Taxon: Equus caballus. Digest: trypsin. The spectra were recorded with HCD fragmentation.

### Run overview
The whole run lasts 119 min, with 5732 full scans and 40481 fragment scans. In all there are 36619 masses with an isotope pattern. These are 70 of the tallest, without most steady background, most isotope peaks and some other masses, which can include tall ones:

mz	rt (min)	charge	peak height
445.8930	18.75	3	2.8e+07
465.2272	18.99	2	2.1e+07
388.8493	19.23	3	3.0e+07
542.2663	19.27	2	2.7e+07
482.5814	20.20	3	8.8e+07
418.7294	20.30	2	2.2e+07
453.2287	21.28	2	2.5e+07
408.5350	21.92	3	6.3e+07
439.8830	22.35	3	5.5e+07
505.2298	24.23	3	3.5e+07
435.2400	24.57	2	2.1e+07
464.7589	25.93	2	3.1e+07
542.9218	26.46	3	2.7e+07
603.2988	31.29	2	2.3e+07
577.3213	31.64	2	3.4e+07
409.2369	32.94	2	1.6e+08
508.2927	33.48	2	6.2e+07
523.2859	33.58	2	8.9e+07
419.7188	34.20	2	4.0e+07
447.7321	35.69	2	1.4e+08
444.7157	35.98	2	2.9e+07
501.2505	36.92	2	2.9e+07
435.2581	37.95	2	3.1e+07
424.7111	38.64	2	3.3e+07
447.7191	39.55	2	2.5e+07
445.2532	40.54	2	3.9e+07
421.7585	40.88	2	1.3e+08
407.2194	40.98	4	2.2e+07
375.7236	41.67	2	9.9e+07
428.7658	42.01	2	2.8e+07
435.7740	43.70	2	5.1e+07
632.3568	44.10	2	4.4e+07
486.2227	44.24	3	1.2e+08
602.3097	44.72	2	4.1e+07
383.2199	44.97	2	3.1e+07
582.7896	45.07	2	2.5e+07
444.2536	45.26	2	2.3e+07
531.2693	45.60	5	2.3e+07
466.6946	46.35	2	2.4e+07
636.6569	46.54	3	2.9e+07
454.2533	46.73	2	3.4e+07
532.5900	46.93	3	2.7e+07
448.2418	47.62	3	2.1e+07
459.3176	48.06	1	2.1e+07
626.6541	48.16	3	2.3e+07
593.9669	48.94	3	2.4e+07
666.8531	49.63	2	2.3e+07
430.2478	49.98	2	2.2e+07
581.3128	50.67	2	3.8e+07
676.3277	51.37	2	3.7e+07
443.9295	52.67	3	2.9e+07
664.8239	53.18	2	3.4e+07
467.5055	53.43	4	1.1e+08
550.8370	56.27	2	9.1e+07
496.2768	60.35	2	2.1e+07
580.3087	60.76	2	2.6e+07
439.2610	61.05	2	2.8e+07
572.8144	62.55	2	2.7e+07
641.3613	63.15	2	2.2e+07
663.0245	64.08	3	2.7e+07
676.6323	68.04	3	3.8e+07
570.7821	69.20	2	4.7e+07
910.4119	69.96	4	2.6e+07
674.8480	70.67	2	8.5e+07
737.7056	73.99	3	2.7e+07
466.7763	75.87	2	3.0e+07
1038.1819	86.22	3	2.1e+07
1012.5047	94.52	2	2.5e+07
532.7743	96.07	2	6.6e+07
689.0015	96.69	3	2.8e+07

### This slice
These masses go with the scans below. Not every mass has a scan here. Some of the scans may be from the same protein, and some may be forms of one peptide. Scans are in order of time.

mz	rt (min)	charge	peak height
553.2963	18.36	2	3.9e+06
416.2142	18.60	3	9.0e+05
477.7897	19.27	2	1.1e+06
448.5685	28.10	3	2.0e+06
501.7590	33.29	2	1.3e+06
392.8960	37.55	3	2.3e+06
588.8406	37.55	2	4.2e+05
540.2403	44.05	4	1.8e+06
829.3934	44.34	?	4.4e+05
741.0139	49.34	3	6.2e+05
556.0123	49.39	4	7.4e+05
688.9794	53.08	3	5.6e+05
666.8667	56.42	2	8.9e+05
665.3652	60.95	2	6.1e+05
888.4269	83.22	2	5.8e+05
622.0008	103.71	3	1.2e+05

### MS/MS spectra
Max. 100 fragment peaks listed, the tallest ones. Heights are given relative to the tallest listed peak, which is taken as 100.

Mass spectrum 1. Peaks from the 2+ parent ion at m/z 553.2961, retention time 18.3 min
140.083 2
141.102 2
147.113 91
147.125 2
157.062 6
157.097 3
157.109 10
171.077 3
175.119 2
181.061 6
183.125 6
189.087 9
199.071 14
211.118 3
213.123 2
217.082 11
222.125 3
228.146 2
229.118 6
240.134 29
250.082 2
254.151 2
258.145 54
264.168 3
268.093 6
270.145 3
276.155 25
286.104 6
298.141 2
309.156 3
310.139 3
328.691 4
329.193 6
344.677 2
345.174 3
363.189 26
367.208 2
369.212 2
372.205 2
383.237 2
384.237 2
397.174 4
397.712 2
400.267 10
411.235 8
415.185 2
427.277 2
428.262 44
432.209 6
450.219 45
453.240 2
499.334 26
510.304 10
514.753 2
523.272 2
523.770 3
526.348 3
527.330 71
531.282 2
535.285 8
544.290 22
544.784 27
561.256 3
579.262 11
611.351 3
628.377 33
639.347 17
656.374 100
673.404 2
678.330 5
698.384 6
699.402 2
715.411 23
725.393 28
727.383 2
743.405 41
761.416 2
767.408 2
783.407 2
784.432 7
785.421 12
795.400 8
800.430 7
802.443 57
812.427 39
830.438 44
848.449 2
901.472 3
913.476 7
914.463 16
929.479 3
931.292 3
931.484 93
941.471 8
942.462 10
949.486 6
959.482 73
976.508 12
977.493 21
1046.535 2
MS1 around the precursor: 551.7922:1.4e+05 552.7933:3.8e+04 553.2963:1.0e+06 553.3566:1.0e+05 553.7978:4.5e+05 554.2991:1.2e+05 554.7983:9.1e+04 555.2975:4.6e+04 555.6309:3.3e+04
Proposed peptides:
#1 RATVVESSEK: 0.99
Source protein: Tyrosine 3-monooxygenase/tryptophan 5-monooxygenase activation protein gamma (YWHAG, F6ZFH9)
Peaks accounted for:
- 147.113: y1
- 189.087: int. ES-28
- 199.071: int. ES-18
- 211.118: b2-17
- 217.082: int. ES
- 228.146: b2
- 229.118: int. VE
- 258.145: y2-18
- 264.168: b5(2+)
- 276.155: y2
- 328.691: b6(2+)
- 329.193: b3
- 345.174: y3-18
- 363.189: y3
- 372.205: b7(2+)
- 400.267: a4
- 411.235: b4-17
- 428.262: b4
- 432.209: y4-18
- 450.219: y4
- 499.334: a5
- 510.304: b5-17
- 527.330: b5
- 544.290: precursor-18(2+)
- 544.784: precursor-17(2+)
- 561.256: y5-18
- 579.262: y5
- 628.377: a6
- 639.347: b6-17
- 656.374: b6
- 678.330: y6
- 715.411: a7
- 725.393: b7-18
- 743.405: b7
- 802.443: a8
- 812.427: b8-18
- 830.438: b8
- 931.484: a9
- 941.471: b9-18
- 942.462: b9-17
- 949.486: y9
- 959.482: b9

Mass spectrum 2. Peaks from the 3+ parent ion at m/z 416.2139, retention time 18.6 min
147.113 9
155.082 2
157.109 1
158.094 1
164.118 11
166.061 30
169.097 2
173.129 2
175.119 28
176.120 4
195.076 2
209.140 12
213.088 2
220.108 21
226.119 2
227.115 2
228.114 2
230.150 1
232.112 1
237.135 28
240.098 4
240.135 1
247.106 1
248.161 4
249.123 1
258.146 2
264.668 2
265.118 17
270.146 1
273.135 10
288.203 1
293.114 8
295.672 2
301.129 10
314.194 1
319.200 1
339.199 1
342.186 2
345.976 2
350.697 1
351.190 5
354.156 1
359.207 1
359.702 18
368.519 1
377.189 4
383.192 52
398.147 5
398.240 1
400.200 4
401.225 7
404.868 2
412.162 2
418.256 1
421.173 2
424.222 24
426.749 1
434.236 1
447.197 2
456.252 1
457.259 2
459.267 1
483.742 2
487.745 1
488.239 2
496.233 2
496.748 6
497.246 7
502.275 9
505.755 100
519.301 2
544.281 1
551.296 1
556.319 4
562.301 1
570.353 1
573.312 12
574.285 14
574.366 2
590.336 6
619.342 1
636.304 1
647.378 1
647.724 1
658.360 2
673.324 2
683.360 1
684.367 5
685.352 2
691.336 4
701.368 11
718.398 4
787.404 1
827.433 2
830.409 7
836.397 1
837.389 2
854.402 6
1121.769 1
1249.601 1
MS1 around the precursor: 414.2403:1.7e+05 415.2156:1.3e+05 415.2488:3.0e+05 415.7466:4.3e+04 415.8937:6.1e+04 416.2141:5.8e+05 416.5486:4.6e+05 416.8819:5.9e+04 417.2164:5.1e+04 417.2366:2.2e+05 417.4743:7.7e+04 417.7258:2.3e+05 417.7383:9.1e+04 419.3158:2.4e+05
Proposed peptides:
#1 VHYEQATSRR: 0.99
Source protein: Carbonic anhydrase (CA2, F6YS25)
Peaks accounted for:
- 157.109: y1-18
- 158.094: y1-17
- 175.119: y1
- 209.140: a2
- 237.135: b2
- 265.118: int. YE-28
- 273.135: int. HY-28
- 293.114: int. YE
- 295.672: y5(2+)
- 301.129: int. HY
- 314.194: y2-17
- 350.697: y6-18(2+)
- 351.190: y6-17(2+)
- 359.702: y6(2+)
- 383.192: y9(3+)
- 400.200: b3
- 401.225: y3-17
- 418.256: y3
- 421.173: int. YEQ
- 424.222: y7(2+)
- 496.748: y8-18(2+)
- 497.246: y8-17(2+)
- 502.275: y4-17
- 505.755: y8(2+)
- 519.301: y4
- 573.312: y5-17
- 574.285: y9(2+)
- 590.336: y5
- 701.368: y6-17
- 718.398: y6
- 830.409: y7-17

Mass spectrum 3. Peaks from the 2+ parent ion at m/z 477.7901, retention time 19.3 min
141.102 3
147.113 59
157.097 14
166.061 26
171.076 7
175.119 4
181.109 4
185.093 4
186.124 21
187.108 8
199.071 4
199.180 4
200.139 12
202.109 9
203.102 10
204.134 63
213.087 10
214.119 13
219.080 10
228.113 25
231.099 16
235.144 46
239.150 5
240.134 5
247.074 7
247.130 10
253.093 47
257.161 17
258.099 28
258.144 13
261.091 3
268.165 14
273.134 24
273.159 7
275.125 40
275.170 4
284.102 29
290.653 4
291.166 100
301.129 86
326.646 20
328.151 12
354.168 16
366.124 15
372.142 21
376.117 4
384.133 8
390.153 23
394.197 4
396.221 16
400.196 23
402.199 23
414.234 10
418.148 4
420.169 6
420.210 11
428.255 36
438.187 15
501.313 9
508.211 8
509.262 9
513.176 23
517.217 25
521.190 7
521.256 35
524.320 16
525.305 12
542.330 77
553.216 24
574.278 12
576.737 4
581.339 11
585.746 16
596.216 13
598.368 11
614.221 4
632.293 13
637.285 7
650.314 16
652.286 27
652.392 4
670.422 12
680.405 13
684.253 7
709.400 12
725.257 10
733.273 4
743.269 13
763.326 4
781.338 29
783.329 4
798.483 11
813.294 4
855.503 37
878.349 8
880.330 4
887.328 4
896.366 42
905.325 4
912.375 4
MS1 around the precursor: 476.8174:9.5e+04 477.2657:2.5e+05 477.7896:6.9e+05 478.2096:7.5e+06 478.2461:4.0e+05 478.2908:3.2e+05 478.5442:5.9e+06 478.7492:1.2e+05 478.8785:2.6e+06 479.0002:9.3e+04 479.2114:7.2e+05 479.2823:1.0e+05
Proposed peptides:
#1 VGGAKPGLQK: 0.99
Source protein: Carbonic anhydrase (CA2, F6YS25)
Peaks accounted for:
- 147.113: y1
- 157.097: b2
- 186.124: a3
- 214.119: b3
- 257.161: y2-18
- 258.144: y2-17
- 268.165: int. PGL
- 275.170: y2
- 396.221: b5-17
- 428.255: y9(2+)
- 525.305: y5-17
- 542.330: y5
- 670.422: y6
- 680.405: b8
- 798.483: y8
- 855.503: y9
Likely co-fragmented peptide: VYHHDMETESGK (3+), giving y2 204.134, y3 291.166, b3 400.196, y4 420.210, y5 521.256, b5 652.286, y7 781.338, y8 896.366

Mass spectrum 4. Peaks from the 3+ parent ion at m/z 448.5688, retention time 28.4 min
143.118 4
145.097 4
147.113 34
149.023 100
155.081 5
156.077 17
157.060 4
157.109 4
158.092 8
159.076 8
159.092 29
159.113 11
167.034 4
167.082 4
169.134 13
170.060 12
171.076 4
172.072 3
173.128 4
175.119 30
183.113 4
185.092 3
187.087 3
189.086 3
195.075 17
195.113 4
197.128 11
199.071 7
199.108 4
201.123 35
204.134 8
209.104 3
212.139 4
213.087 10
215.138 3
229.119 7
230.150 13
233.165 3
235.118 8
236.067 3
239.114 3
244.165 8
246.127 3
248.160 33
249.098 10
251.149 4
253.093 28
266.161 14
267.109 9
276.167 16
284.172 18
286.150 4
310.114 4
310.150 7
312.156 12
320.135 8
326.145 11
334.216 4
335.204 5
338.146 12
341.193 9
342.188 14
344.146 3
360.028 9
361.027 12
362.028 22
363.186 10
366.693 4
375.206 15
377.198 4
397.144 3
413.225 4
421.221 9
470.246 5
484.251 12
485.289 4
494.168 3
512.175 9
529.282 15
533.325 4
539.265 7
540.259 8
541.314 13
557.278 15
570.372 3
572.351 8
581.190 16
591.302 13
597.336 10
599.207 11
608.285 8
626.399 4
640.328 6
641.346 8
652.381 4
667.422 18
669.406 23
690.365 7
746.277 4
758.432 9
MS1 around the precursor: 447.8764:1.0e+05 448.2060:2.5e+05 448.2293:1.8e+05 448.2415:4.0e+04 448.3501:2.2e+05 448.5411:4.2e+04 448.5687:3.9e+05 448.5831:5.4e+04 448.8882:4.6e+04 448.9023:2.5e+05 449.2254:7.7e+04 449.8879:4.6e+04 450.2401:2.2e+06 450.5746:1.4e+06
Proposed peptides:
#1 GQRQSPVDIDTK: 0.99
Source protein: Carbonic anhydrase (CA2, F6YS25)
Peaks accounted for:
- 147.113: y1
- 158.092: a2
- 230.150: y2-18
- 248.160: y2
- 342.188: b3
- 363.186: y3
- 377.198: b7(2+)
- 470.246: b4
- 529.282: a5
- 539.265: b5-18
- 557.278: b5
- 591.302: y5
- 690.365: y6

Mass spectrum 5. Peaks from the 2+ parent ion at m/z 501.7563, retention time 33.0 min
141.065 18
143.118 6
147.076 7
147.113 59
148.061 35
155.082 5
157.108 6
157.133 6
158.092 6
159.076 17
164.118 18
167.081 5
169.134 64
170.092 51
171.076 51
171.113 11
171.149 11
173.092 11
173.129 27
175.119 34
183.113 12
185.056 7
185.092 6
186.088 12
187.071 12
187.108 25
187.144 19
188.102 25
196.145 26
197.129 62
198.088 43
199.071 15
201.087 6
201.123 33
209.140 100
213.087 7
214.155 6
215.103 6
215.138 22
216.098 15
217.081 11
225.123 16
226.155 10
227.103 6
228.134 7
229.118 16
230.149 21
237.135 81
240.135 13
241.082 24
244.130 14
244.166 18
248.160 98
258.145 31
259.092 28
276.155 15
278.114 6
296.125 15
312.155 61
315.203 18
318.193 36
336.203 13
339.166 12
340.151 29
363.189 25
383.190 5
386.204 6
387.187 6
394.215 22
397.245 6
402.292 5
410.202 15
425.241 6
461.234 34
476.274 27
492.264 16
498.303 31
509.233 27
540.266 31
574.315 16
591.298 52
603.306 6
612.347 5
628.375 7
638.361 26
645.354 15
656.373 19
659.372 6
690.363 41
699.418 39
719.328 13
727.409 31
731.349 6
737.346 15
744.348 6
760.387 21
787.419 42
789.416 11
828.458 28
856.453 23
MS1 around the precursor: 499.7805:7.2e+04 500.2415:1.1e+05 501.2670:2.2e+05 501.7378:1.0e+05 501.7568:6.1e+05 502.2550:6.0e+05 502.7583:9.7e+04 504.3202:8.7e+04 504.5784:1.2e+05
Relative to scan 4, the neutral mass is about 341.19 Da lighter. Shared peaks include scan 4's y1, y2, y3, y5 and y6. Moved by the same mass: that scan's b5 to 216.098 (b2 here).
Proposed peptides:
#1 QSPVDIDTK: 0.99
Source protein: Carbonic anhydrase (CA2, F6YS25)
Peaks accounted for:
- 147.113: y1
- 188.102: a2
- 198.088: b2-18
- 199.071: b2-17
- 216.098: b2
- 230.149: y2-18
- 248.160: y2
- 296.125: b3-17
- 312.155: int. PVD
- 363.189: y3
- 394.215: y7(2+)
- 425.241: int. PVDI
- 476.274: y4
- 509.233: b5-18
- 540.266: int. PVDID
- 591.298: y5
- 690.363: y6
- 737.346: b7-18
- 787.419: y7
Likely co-fragmented peptide: QLDALGQEK (2+), giving y2 276.155, y4 461.234, y5 574.315, y6 645.354, y7 760.387

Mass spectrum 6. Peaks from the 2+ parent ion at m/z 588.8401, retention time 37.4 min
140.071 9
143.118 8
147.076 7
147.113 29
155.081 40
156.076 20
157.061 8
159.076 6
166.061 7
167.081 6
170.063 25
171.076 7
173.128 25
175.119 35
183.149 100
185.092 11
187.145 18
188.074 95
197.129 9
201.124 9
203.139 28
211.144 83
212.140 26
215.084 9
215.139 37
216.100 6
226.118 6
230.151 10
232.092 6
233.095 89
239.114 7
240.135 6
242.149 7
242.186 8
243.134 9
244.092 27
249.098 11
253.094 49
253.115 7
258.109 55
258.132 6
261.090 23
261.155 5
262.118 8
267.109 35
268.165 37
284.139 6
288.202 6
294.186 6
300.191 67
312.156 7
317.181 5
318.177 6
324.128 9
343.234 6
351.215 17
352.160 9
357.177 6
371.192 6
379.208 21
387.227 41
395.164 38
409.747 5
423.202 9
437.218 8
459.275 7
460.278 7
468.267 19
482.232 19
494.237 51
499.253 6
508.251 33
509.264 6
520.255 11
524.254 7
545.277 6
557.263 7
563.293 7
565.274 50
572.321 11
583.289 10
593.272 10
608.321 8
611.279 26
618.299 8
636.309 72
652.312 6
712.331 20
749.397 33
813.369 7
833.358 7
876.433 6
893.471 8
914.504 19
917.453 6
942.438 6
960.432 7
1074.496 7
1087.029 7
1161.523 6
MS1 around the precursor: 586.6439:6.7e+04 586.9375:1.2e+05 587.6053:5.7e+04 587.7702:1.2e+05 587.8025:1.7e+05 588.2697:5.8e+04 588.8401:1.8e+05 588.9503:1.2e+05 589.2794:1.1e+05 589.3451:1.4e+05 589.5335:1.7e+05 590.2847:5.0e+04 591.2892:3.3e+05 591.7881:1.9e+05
Proposed peptides:
#1 AAVHDAALKPLA: 0.99
Source protein: Carbonic anhydrase (CA2, F6YS25)
Peaks accounted for:
- 203.139: y2
- 242.149: b3
- 300.191: y3
- 351.215: a4
- 379.208: b4
- 468.267: y9(2+)
- 494.237: b5
- 565.274: b6
- 618.299: b7-18
- 636.309: b7
- 749.397: b8

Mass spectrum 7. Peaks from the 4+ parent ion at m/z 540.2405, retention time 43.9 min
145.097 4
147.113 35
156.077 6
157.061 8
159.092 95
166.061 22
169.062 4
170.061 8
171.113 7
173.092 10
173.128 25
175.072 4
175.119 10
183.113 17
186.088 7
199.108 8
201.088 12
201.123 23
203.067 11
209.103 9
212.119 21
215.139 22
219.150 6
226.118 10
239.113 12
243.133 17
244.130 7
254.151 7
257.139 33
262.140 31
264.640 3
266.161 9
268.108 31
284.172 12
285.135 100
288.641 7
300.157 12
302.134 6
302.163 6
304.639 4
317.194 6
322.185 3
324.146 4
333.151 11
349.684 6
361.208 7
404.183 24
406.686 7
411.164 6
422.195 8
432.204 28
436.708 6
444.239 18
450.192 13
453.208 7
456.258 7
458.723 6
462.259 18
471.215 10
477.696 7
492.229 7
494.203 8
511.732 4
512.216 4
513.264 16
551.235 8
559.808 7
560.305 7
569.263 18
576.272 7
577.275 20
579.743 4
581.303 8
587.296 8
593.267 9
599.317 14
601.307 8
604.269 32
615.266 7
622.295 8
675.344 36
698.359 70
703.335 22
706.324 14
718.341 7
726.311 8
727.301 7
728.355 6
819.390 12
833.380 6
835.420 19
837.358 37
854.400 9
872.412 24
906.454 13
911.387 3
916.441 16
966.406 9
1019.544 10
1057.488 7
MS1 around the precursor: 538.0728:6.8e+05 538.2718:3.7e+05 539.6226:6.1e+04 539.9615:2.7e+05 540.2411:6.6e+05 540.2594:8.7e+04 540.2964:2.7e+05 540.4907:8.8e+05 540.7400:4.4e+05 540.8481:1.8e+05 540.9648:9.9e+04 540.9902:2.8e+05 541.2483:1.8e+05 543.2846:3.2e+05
Proposed peptides:
#1 FHFHWGSSDGQGSEHTVDK: 0.99
Source protein: Carbonic anhydrase (CA2, F6YS25)
Peaks accounted for:
- 147.113: y1
- 159.092: W immonium
- 244.130: y2-18
- 257.139: a2
- 262.140: y2
- 285.135: b2
- 300.157: y5(2+)
- 361.208: y3
- 406.686: b6(2+)
- 411.164: int. GSEH
- 422.195: int. HFH
- 432.204: b3
- 436.708: y8(2+)
- 453.208: int. HTVD
- 462.259: y4
- 471.215: int. FHW
- 492.229: y9-17(2+)
- 551.235: b9(2+)
- 569.263: b4
- 579.743: b10(2+)
- 581.303: y5-18
- 599.317: y5
- 728.355: y6
- 854.400: y8-18
- 872.412: y8
- 1057.488: y10

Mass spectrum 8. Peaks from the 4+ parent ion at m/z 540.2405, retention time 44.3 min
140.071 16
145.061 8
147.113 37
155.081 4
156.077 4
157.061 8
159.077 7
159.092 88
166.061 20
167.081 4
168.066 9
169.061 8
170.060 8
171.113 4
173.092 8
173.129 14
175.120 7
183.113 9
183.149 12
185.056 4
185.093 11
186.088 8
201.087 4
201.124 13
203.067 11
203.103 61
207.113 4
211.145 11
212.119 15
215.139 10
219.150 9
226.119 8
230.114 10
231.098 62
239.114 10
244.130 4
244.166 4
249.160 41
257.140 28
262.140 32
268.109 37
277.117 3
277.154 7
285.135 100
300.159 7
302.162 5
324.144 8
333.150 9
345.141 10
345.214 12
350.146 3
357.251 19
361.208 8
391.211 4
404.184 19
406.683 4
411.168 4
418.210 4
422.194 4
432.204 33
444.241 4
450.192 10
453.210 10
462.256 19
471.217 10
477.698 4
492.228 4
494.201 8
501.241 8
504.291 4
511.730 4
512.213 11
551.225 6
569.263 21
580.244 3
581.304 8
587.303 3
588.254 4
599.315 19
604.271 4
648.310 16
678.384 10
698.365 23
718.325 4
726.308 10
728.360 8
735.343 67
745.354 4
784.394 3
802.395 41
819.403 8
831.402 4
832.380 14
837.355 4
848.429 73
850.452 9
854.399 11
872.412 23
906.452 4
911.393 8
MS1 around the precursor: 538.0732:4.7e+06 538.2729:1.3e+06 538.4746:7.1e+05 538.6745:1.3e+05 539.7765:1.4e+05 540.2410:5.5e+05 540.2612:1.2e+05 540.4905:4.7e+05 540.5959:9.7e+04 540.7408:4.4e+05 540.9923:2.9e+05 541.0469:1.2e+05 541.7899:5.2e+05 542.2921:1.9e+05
Same precursor as scan 7 and at about the same time. The peaks in common include scan 7's y1, y2, y3, y4, y5, y5(2+), y6 and y8.
Proposed peptides:
#1 FHFHWGSSDGQGSEHTVDK: 0.99
Source protein: Carbonic anhydrase (CA2, F6YS25)
Peaks accounted for:
- 147.113: y1
- 159.092: W immonium
- 244.130: y2-18
- 257.140: a2
- 262.140: y2
- 285.135: b2
- 300.159: y5(2+)
- 361.208: y3
- 406.683: b6(2+)
- 422.194: int. HFH
- 432.204: b3
- 444.241: y4-18
- 453.210: int. HTVD
- 462.256: y4
- 471.217: int. FHW
- 492.228: y9-17(2+)
- 551.225: b9(2+)
- 569.263: b4
- 581.304: y5-18
- 599.315: y5
- 728.360: y6
- 854.399: y8-18
- 872.412: y8

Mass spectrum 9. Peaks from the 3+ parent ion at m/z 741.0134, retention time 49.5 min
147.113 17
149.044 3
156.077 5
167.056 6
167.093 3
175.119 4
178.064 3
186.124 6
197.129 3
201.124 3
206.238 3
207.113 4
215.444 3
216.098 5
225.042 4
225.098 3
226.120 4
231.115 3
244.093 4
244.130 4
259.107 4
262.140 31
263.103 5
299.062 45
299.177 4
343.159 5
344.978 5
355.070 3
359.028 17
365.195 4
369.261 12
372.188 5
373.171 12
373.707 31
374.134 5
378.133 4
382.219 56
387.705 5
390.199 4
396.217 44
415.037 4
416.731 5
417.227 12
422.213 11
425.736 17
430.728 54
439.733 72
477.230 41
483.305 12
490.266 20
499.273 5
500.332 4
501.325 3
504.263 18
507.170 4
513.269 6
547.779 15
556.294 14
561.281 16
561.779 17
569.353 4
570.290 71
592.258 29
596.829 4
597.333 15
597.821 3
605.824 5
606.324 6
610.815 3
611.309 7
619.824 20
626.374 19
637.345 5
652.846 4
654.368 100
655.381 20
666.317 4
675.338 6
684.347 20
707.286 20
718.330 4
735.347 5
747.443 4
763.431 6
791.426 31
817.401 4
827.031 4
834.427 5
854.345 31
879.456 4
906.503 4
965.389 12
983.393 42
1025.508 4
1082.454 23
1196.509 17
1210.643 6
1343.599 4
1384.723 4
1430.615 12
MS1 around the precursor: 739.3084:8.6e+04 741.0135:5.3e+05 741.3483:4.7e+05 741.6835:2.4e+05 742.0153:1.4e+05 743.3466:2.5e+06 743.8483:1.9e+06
Proposed peptides:
#1 RIVNNGHSFNVEFDDSQDK: 0.99
Source protein: Carbonic anhydrase (CA2, F6YS25)
Peaks accounted for:
- 147.113: y1
- 216.098: int. SQ
- 225.098: int. HS
- 244.093: int. QD
- 244.130: y2-18
- 262.140: y2
- 263.103: int. FD
- 299.177: b5(2+)
- 343.159: int. NVE
- 369.261: b3
- 372.188: y3-18
- 373.171: y3-17
- 378.133: int. FDD
- 387.705: b7-17(2+)
- 390.199: y3
- 396.217: b7(2+)
- 430.728: b8-18(2+)
- 439.733: b8(2+)
- 477.230: y4
- 483.305: b4
- 504.263: b9-18(2+)
- 507.170: int. EFDD
- 513.269: b9(2+)
- 561.281: b10-18(2+)
- 561.779: b10-17(2+)
- 570.290: b10(2+)
- 592.258: y5
- 610.815: b11-18(2+)
- 611.309: b11-17(2+)
- 619.824: b11(2+)
- 626.374: a6
- 637.345: b6-17
- 654.368: b6
- 675.338: b12-18(2+)
- 684.347: b12(2+)
- 707.286: y6
- 735.347: precursor-17(3+)
- 763.431: a7
- 791.426: b7
- 854.345: y7
- 965.389: y8-18
- 983.393: y8
- 1082.454: y9
- 1196.509: y10
- 1430.615: y12

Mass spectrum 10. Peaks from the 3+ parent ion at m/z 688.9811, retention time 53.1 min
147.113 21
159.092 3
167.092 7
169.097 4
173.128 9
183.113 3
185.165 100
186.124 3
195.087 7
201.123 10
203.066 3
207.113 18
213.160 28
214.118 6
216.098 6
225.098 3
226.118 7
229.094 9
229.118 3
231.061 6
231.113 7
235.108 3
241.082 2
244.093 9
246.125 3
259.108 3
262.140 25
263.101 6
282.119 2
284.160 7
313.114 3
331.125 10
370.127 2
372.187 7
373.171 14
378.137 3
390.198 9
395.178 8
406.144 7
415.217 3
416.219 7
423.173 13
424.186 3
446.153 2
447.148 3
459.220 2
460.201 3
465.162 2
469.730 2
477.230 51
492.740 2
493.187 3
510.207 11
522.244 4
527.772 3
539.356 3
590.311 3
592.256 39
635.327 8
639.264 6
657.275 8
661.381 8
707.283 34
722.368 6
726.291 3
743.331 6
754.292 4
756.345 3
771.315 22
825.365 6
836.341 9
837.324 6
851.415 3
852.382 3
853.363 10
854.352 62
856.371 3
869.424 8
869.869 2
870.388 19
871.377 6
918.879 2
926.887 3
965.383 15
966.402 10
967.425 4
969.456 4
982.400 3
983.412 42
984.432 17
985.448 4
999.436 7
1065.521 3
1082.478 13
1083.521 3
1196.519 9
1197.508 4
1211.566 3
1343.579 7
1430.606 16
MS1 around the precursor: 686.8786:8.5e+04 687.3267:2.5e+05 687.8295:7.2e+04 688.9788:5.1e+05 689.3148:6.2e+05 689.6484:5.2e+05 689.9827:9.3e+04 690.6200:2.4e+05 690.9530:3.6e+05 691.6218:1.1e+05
Relative to scan 9, this peptide measures about 156.10 Da lighter. The peaks in common include that scan's y3, y4, y5, y6, y7, y9, y10 and y12. Moved by the same mass: that scan's b3 to 213.160 (b2 here), b7 to 635.327 (b6 here).
Proposed peptides:
#1 IVNNGHSFNVEFDDSQDK: 0.99
Source protein: Carbonic anhydrase (CA2, F6YS25)
Peaks accounted for:
- 147.113: y1
- 167.092: int. GH-28
- 185.165: a2
- 186.124: int. VN-28
- 195.087: int. GH
- 201.123: int. VE-28
- 203.066: int. DS
- 207.113: int. SF-28
- 213.160: b2
- 214.118: int. VN
- 216.098: int. SQ
- 225.098: int. HS
- 229.094: int. NN
- 229.118: int. VE
- 231.061: int. DD
- 235.108: int. SF
- 244.093: int. QD
- 262.140: y2
- 263.101: int. FD
- 282.119: int. GHS
- 313.114: int. DSQ-18
- 331.125: int. DSQ
- 372.187: y3-18
- 373.171: y3-17
- 390.198: y3
- 423.173: int. NNGH
- 446.153: int. DDSQ
- 459.220: y4-18
- 460.201: y4-17
- 465.162: int. FDDS
- 477.230: y4
- 592.256: y5
- 635.327: b6
- 707.283: y6
- 722.368: b7
- 836.341: y7-18
- 837.324: y7-17
- 851.415: b8-18
- 854.352: y7
- 869.424: b8
- 869.869: y15(2+)
- 926.887: y16(2+)
- 965.383: y8-18
- 967.425: y17-18(2+)
- 1065.521: b10-17
- 1082.478: y9
- 1196.519: y10
- 1211.566: b11
- 1343.579: y11
- 1430.606: y12

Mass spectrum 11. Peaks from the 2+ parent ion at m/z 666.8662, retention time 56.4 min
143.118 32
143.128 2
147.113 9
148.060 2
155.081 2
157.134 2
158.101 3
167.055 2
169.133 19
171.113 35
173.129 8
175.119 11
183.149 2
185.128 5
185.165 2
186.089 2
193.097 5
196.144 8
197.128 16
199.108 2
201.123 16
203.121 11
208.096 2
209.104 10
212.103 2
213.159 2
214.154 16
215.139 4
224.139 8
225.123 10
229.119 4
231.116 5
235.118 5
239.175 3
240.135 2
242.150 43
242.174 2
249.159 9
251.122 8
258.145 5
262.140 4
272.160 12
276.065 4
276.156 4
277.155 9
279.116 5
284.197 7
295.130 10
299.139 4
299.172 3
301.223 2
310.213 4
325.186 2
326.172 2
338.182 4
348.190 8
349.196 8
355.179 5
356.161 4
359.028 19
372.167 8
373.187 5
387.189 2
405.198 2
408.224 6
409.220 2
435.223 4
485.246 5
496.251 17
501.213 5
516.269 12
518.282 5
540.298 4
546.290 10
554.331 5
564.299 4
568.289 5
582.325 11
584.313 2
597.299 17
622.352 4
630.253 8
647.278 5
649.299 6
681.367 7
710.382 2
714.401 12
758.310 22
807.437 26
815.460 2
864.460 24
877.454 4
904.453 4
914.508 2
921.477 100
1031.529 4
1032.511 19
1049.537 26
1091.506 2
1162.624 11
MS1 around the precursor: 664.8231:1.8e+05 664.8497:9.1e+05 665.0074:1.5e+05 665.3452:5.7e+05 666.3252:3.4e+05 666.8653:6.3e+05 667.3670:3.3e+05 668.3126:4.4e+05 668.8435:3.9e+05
Proposed peptides:
#1 AVLQGGPLTGTYR: 0.99
Source protein: Carbonic anhydrase (CA2, F6YS25)
Peaks accounted for:
- 143.118: a2
- 155.081: int. GP
- 171.113: b2
- 175.119: y1
- 185.165: int. VL-28
- 186.089: int. QG
- 197.128: int. LT-18
- 212.103: int. GGP
- 213.159: int. VL
- 214.154: int. LQ-28
- 215.139: int. LT
- 242.150: int. LQ
- 272.160: int. LTG
- 284.197: b3
- 299.172: int. LQG
- 325.186: int. GGPL
- 338.182: y2
- 496.251: y4
- 516.269: y10-18(2+)
- 597.299: y5
- 710.382: y6
- 807.437: y7
- 864.460: y8
- 904.453: y9-17
- 921.477: y9
- 1031.529: y10-18
- 1032.511: y10-17
- 1049.537: y10
- 1162.624: y11

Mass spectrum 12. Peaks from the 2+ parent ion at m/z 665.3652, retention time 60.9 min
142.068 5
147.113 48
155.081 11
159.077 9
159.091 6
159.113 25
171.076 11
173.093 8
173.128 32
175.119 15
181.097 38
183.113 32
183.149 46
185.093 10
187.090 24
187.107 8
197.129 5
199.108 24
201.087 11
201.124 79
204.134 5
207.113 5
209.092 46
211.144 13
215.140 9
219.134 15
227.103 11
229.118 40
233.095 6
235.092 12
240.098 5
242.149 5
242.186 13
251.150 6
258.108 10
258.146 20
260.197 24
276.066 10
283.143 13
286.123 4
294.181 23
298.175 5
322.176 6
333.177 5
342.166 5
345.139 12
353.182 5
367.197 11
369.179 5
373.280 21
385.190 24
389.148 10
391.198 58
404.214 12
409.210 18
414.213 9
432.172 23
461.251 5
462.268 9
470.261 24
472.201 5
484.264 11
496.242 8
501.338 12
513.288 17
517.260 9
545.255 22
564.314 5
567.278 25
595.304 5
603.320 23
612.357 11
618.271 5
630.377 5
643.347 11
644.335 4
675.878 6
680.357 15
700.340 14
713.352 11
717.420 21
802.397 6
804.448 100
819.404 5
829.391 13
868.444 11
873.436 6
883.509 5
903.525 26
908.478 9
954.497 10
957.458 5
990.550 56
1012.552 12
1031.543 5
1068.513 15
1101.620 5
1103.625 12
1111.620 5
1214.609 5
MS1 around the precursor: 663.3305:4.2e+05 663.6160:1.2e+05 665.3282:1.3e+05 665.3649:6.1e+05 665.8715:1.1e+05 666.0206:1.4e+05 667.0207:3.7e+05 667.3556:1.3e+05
Proposed peptides:
#1 EPISVSSEQLLK: 0.99
Source protein: Carbonic anhydrase (CA2, F6YS25)
Peaks accounted for:
- 147.113: y1
- 199.108: a2
- 209.092: b2-18
- 227.103: b2
- 242.186: y2-18
- 260.197: y2
- 298.175: int. PIS
- 322.176: b3-18
- 345.139: int. SEQ
- 373.280: y3
- 409.210: b4-18
- 432.172: int. SSEQ
- 501.338: y4
- 595.304: b6-18
- 630.377: y5
- 700.340: b7
- 717.420: y6
- 804.448: y7
- 829.391: b8
- 903.525: y8
- 957.458: b9
- 990.550: y9
- 1103.625: y10

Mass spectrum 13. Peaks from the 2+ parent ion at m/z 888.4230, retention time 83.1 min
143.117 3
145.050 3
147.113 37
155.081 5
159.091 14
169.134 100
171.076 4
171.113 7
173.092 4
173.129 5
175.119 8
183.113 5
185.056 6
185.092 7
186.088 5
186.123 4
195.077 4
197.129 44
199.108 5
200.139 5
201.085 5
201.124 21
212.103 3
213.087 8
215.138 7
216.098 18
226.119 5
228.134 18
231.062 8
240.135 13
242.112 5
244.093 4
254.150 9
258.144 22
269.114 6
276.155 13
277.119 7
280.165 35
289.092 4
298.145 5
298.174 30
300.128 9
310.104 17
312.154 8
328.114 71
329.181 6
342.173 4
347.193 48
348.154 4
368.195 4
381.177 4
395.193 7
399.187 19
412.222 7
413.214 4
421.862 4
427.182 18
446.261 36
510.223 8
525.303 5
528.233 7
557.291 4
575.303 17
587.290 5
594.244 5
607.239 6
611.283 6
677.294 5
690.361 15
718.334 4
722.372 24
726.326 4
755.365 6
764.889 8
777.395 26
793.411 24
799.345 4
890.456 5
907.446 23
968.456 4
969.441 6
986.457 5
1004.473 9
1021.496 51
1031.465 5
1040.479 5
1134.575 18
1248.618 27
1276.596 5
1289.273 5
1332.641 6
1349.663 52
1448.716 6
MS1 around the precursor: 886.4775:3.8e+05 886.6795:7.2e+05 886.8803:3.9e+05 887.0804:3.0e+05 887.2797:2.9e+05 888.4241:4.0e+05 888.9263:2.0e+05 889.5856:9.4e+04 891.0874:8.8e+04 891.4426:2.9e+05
Proposed peptides:
#1 DDPVTNLNNAFEVAEK: 0.99
Source protein: F-actin cross-linking protein (ACTN4, A0A3Q2GVL2)
Peaks accounted for:
- 143.117: int. VA-28
- 147.113: y1
- 169.134: int. PV-28
- 171.113: int. VA
- 173.129: int. VT-28
- 183.113: int. VT-18
- 185.092: int. DP-28
- 186.088: int. NA
- 197.129: int. PV
- 200.139: int. NL-28
- 201.124: int. VT
- 213.087: int. DP
- 216.098: int. TN
- 228.134: int. NL
- 231.062: b2
- 258.144: y2-18
- 276.155: y2
- 277.119: int. FE
- 280.165: int. PVT-18
- 298.174: int. PVT
- 300.128: int. NNA
- 310.104: b3-18
- 312.154: int. DPV
- 328.114: b3
- 329.181: y3-18
- 347.193: y3
- 348.154: int. AFE
- 399.187: a4
- 412.222: int. PVTN
- 413.214: int. LNNA
- 427.182: b4
- 446.261: y4
- 510.223: b5-18
- 525.303: int. PVTNL
- 528.233: b5
- 557.291: y5-18
- 575.303: y5
- 722.372: y6
- 755.365: b7
- 764.889: y14-17(2+)
- 793.411: y7
- 907.446: y8
- 1004.473: y9-17
- 1021.496: y9
- 1134.575: y10
- 1248.618: y11
- 1332.641: y12-17
- 1349.663: y12

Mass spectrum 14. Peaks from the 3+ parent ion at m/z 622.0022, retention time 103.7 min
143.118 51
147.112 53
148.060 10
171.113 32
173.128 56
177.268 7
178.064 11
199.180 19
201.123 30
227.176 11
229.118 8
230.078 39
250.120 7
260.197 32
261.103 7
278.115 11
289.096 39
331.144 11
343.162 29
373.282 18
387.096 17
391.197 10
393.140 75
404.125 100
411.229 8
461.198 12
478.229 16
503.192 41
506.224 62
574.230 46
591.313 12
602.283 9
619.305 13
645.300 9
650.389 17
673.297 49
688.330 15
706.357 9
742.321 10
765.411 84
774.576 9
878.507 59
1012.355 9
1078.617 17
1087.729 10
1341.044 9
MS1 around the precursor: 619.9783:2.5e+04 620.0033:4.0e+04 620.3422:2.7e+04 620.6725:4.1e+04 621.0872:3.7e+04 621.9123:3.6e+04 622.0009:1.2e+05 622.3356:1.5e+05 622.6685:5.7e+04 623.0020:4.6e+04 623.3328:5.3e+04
Proposed peptides:
#1 AVC[+57.0215]QDVLSLLDNYLIK: 0.99
Source protein: Tyrosine 3-monooxygenase/tryptophan 5-monooxygenase activation protein gamma (YWHAG, F6ZFH9)
Peaks accounted for:
- 143.118: a2
- 147.112: y1
- 171.113: b2
- 260.197: y2
- 331.144: b3
- 343.162: int. QDV
- 373.282: y3
- 391.197: int. NYL
- 393.140: int. DNY
- 404.125: int. C[+57.0215]QD
- 503.192: int. VC[+57.0215]QD
- 506.224: int. LDNY
- 574.230: b5
- 645.300: a6
- 650.389: y5
- 673.297: b6
- 765.411: y6
- 878.507: y7
- 1078.617: y9

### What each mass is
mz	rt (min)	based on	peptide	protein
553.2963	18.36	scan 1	RATVVESSEK	YWHAG
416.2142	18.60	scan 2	VHYEQATSRR	CA2
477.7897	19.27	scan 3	VGGAKPGLQK	CA2
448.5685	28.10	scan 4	GQRQSPVDIDTK	CA2
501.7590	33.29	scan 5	QSPVDIDTK	CA2
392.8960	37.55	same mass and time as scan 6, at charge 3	AAVHDAALKPLA	CA2
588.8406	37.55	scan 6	AAVHDAALKPLA	CA2
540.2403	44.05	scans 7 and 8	FHFHWGSSDGQGSEHTVDK	CA2
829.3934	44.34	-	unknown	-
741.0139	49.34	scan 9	RIVNNGHSFNVEFDDSQDK	CA2
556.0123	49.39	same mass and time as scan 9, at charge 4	RIVNNGHSFNVEFDDSQDK	CA2
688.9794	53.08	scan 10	IVNNGHSFNVEFDDSQDK	CA2
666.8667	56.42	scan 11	AVLQGGPLTGTYR	CA2
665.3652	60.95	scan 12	EPISVSSEQLLK	CA2
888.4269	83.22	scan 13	DDPVTNLNNAFEVAEK	ACTN4
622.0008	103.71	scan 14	AVC[+57.0215]QDVLSLLDNYLIK	YWHAG

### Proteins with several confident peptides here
- Scans 1 and 14: 2 peptides of Tyrosine 3-monooxygenase/tryptophan 5-monooxygenase activation protein gamma (YWHAG, F6ZFH9). These scans cover residues 95-110 and 143-152 of its 247 residues.
- Scans 2, 3, 4, 5, 6, 7, 8, 9, 10, 11 and 12: 10 peptides of Carbonic anhydrase (CA2, F6YS25). These scans cover residues 114-178, 182-200, 238-247 and 302-313 of its 349 residues.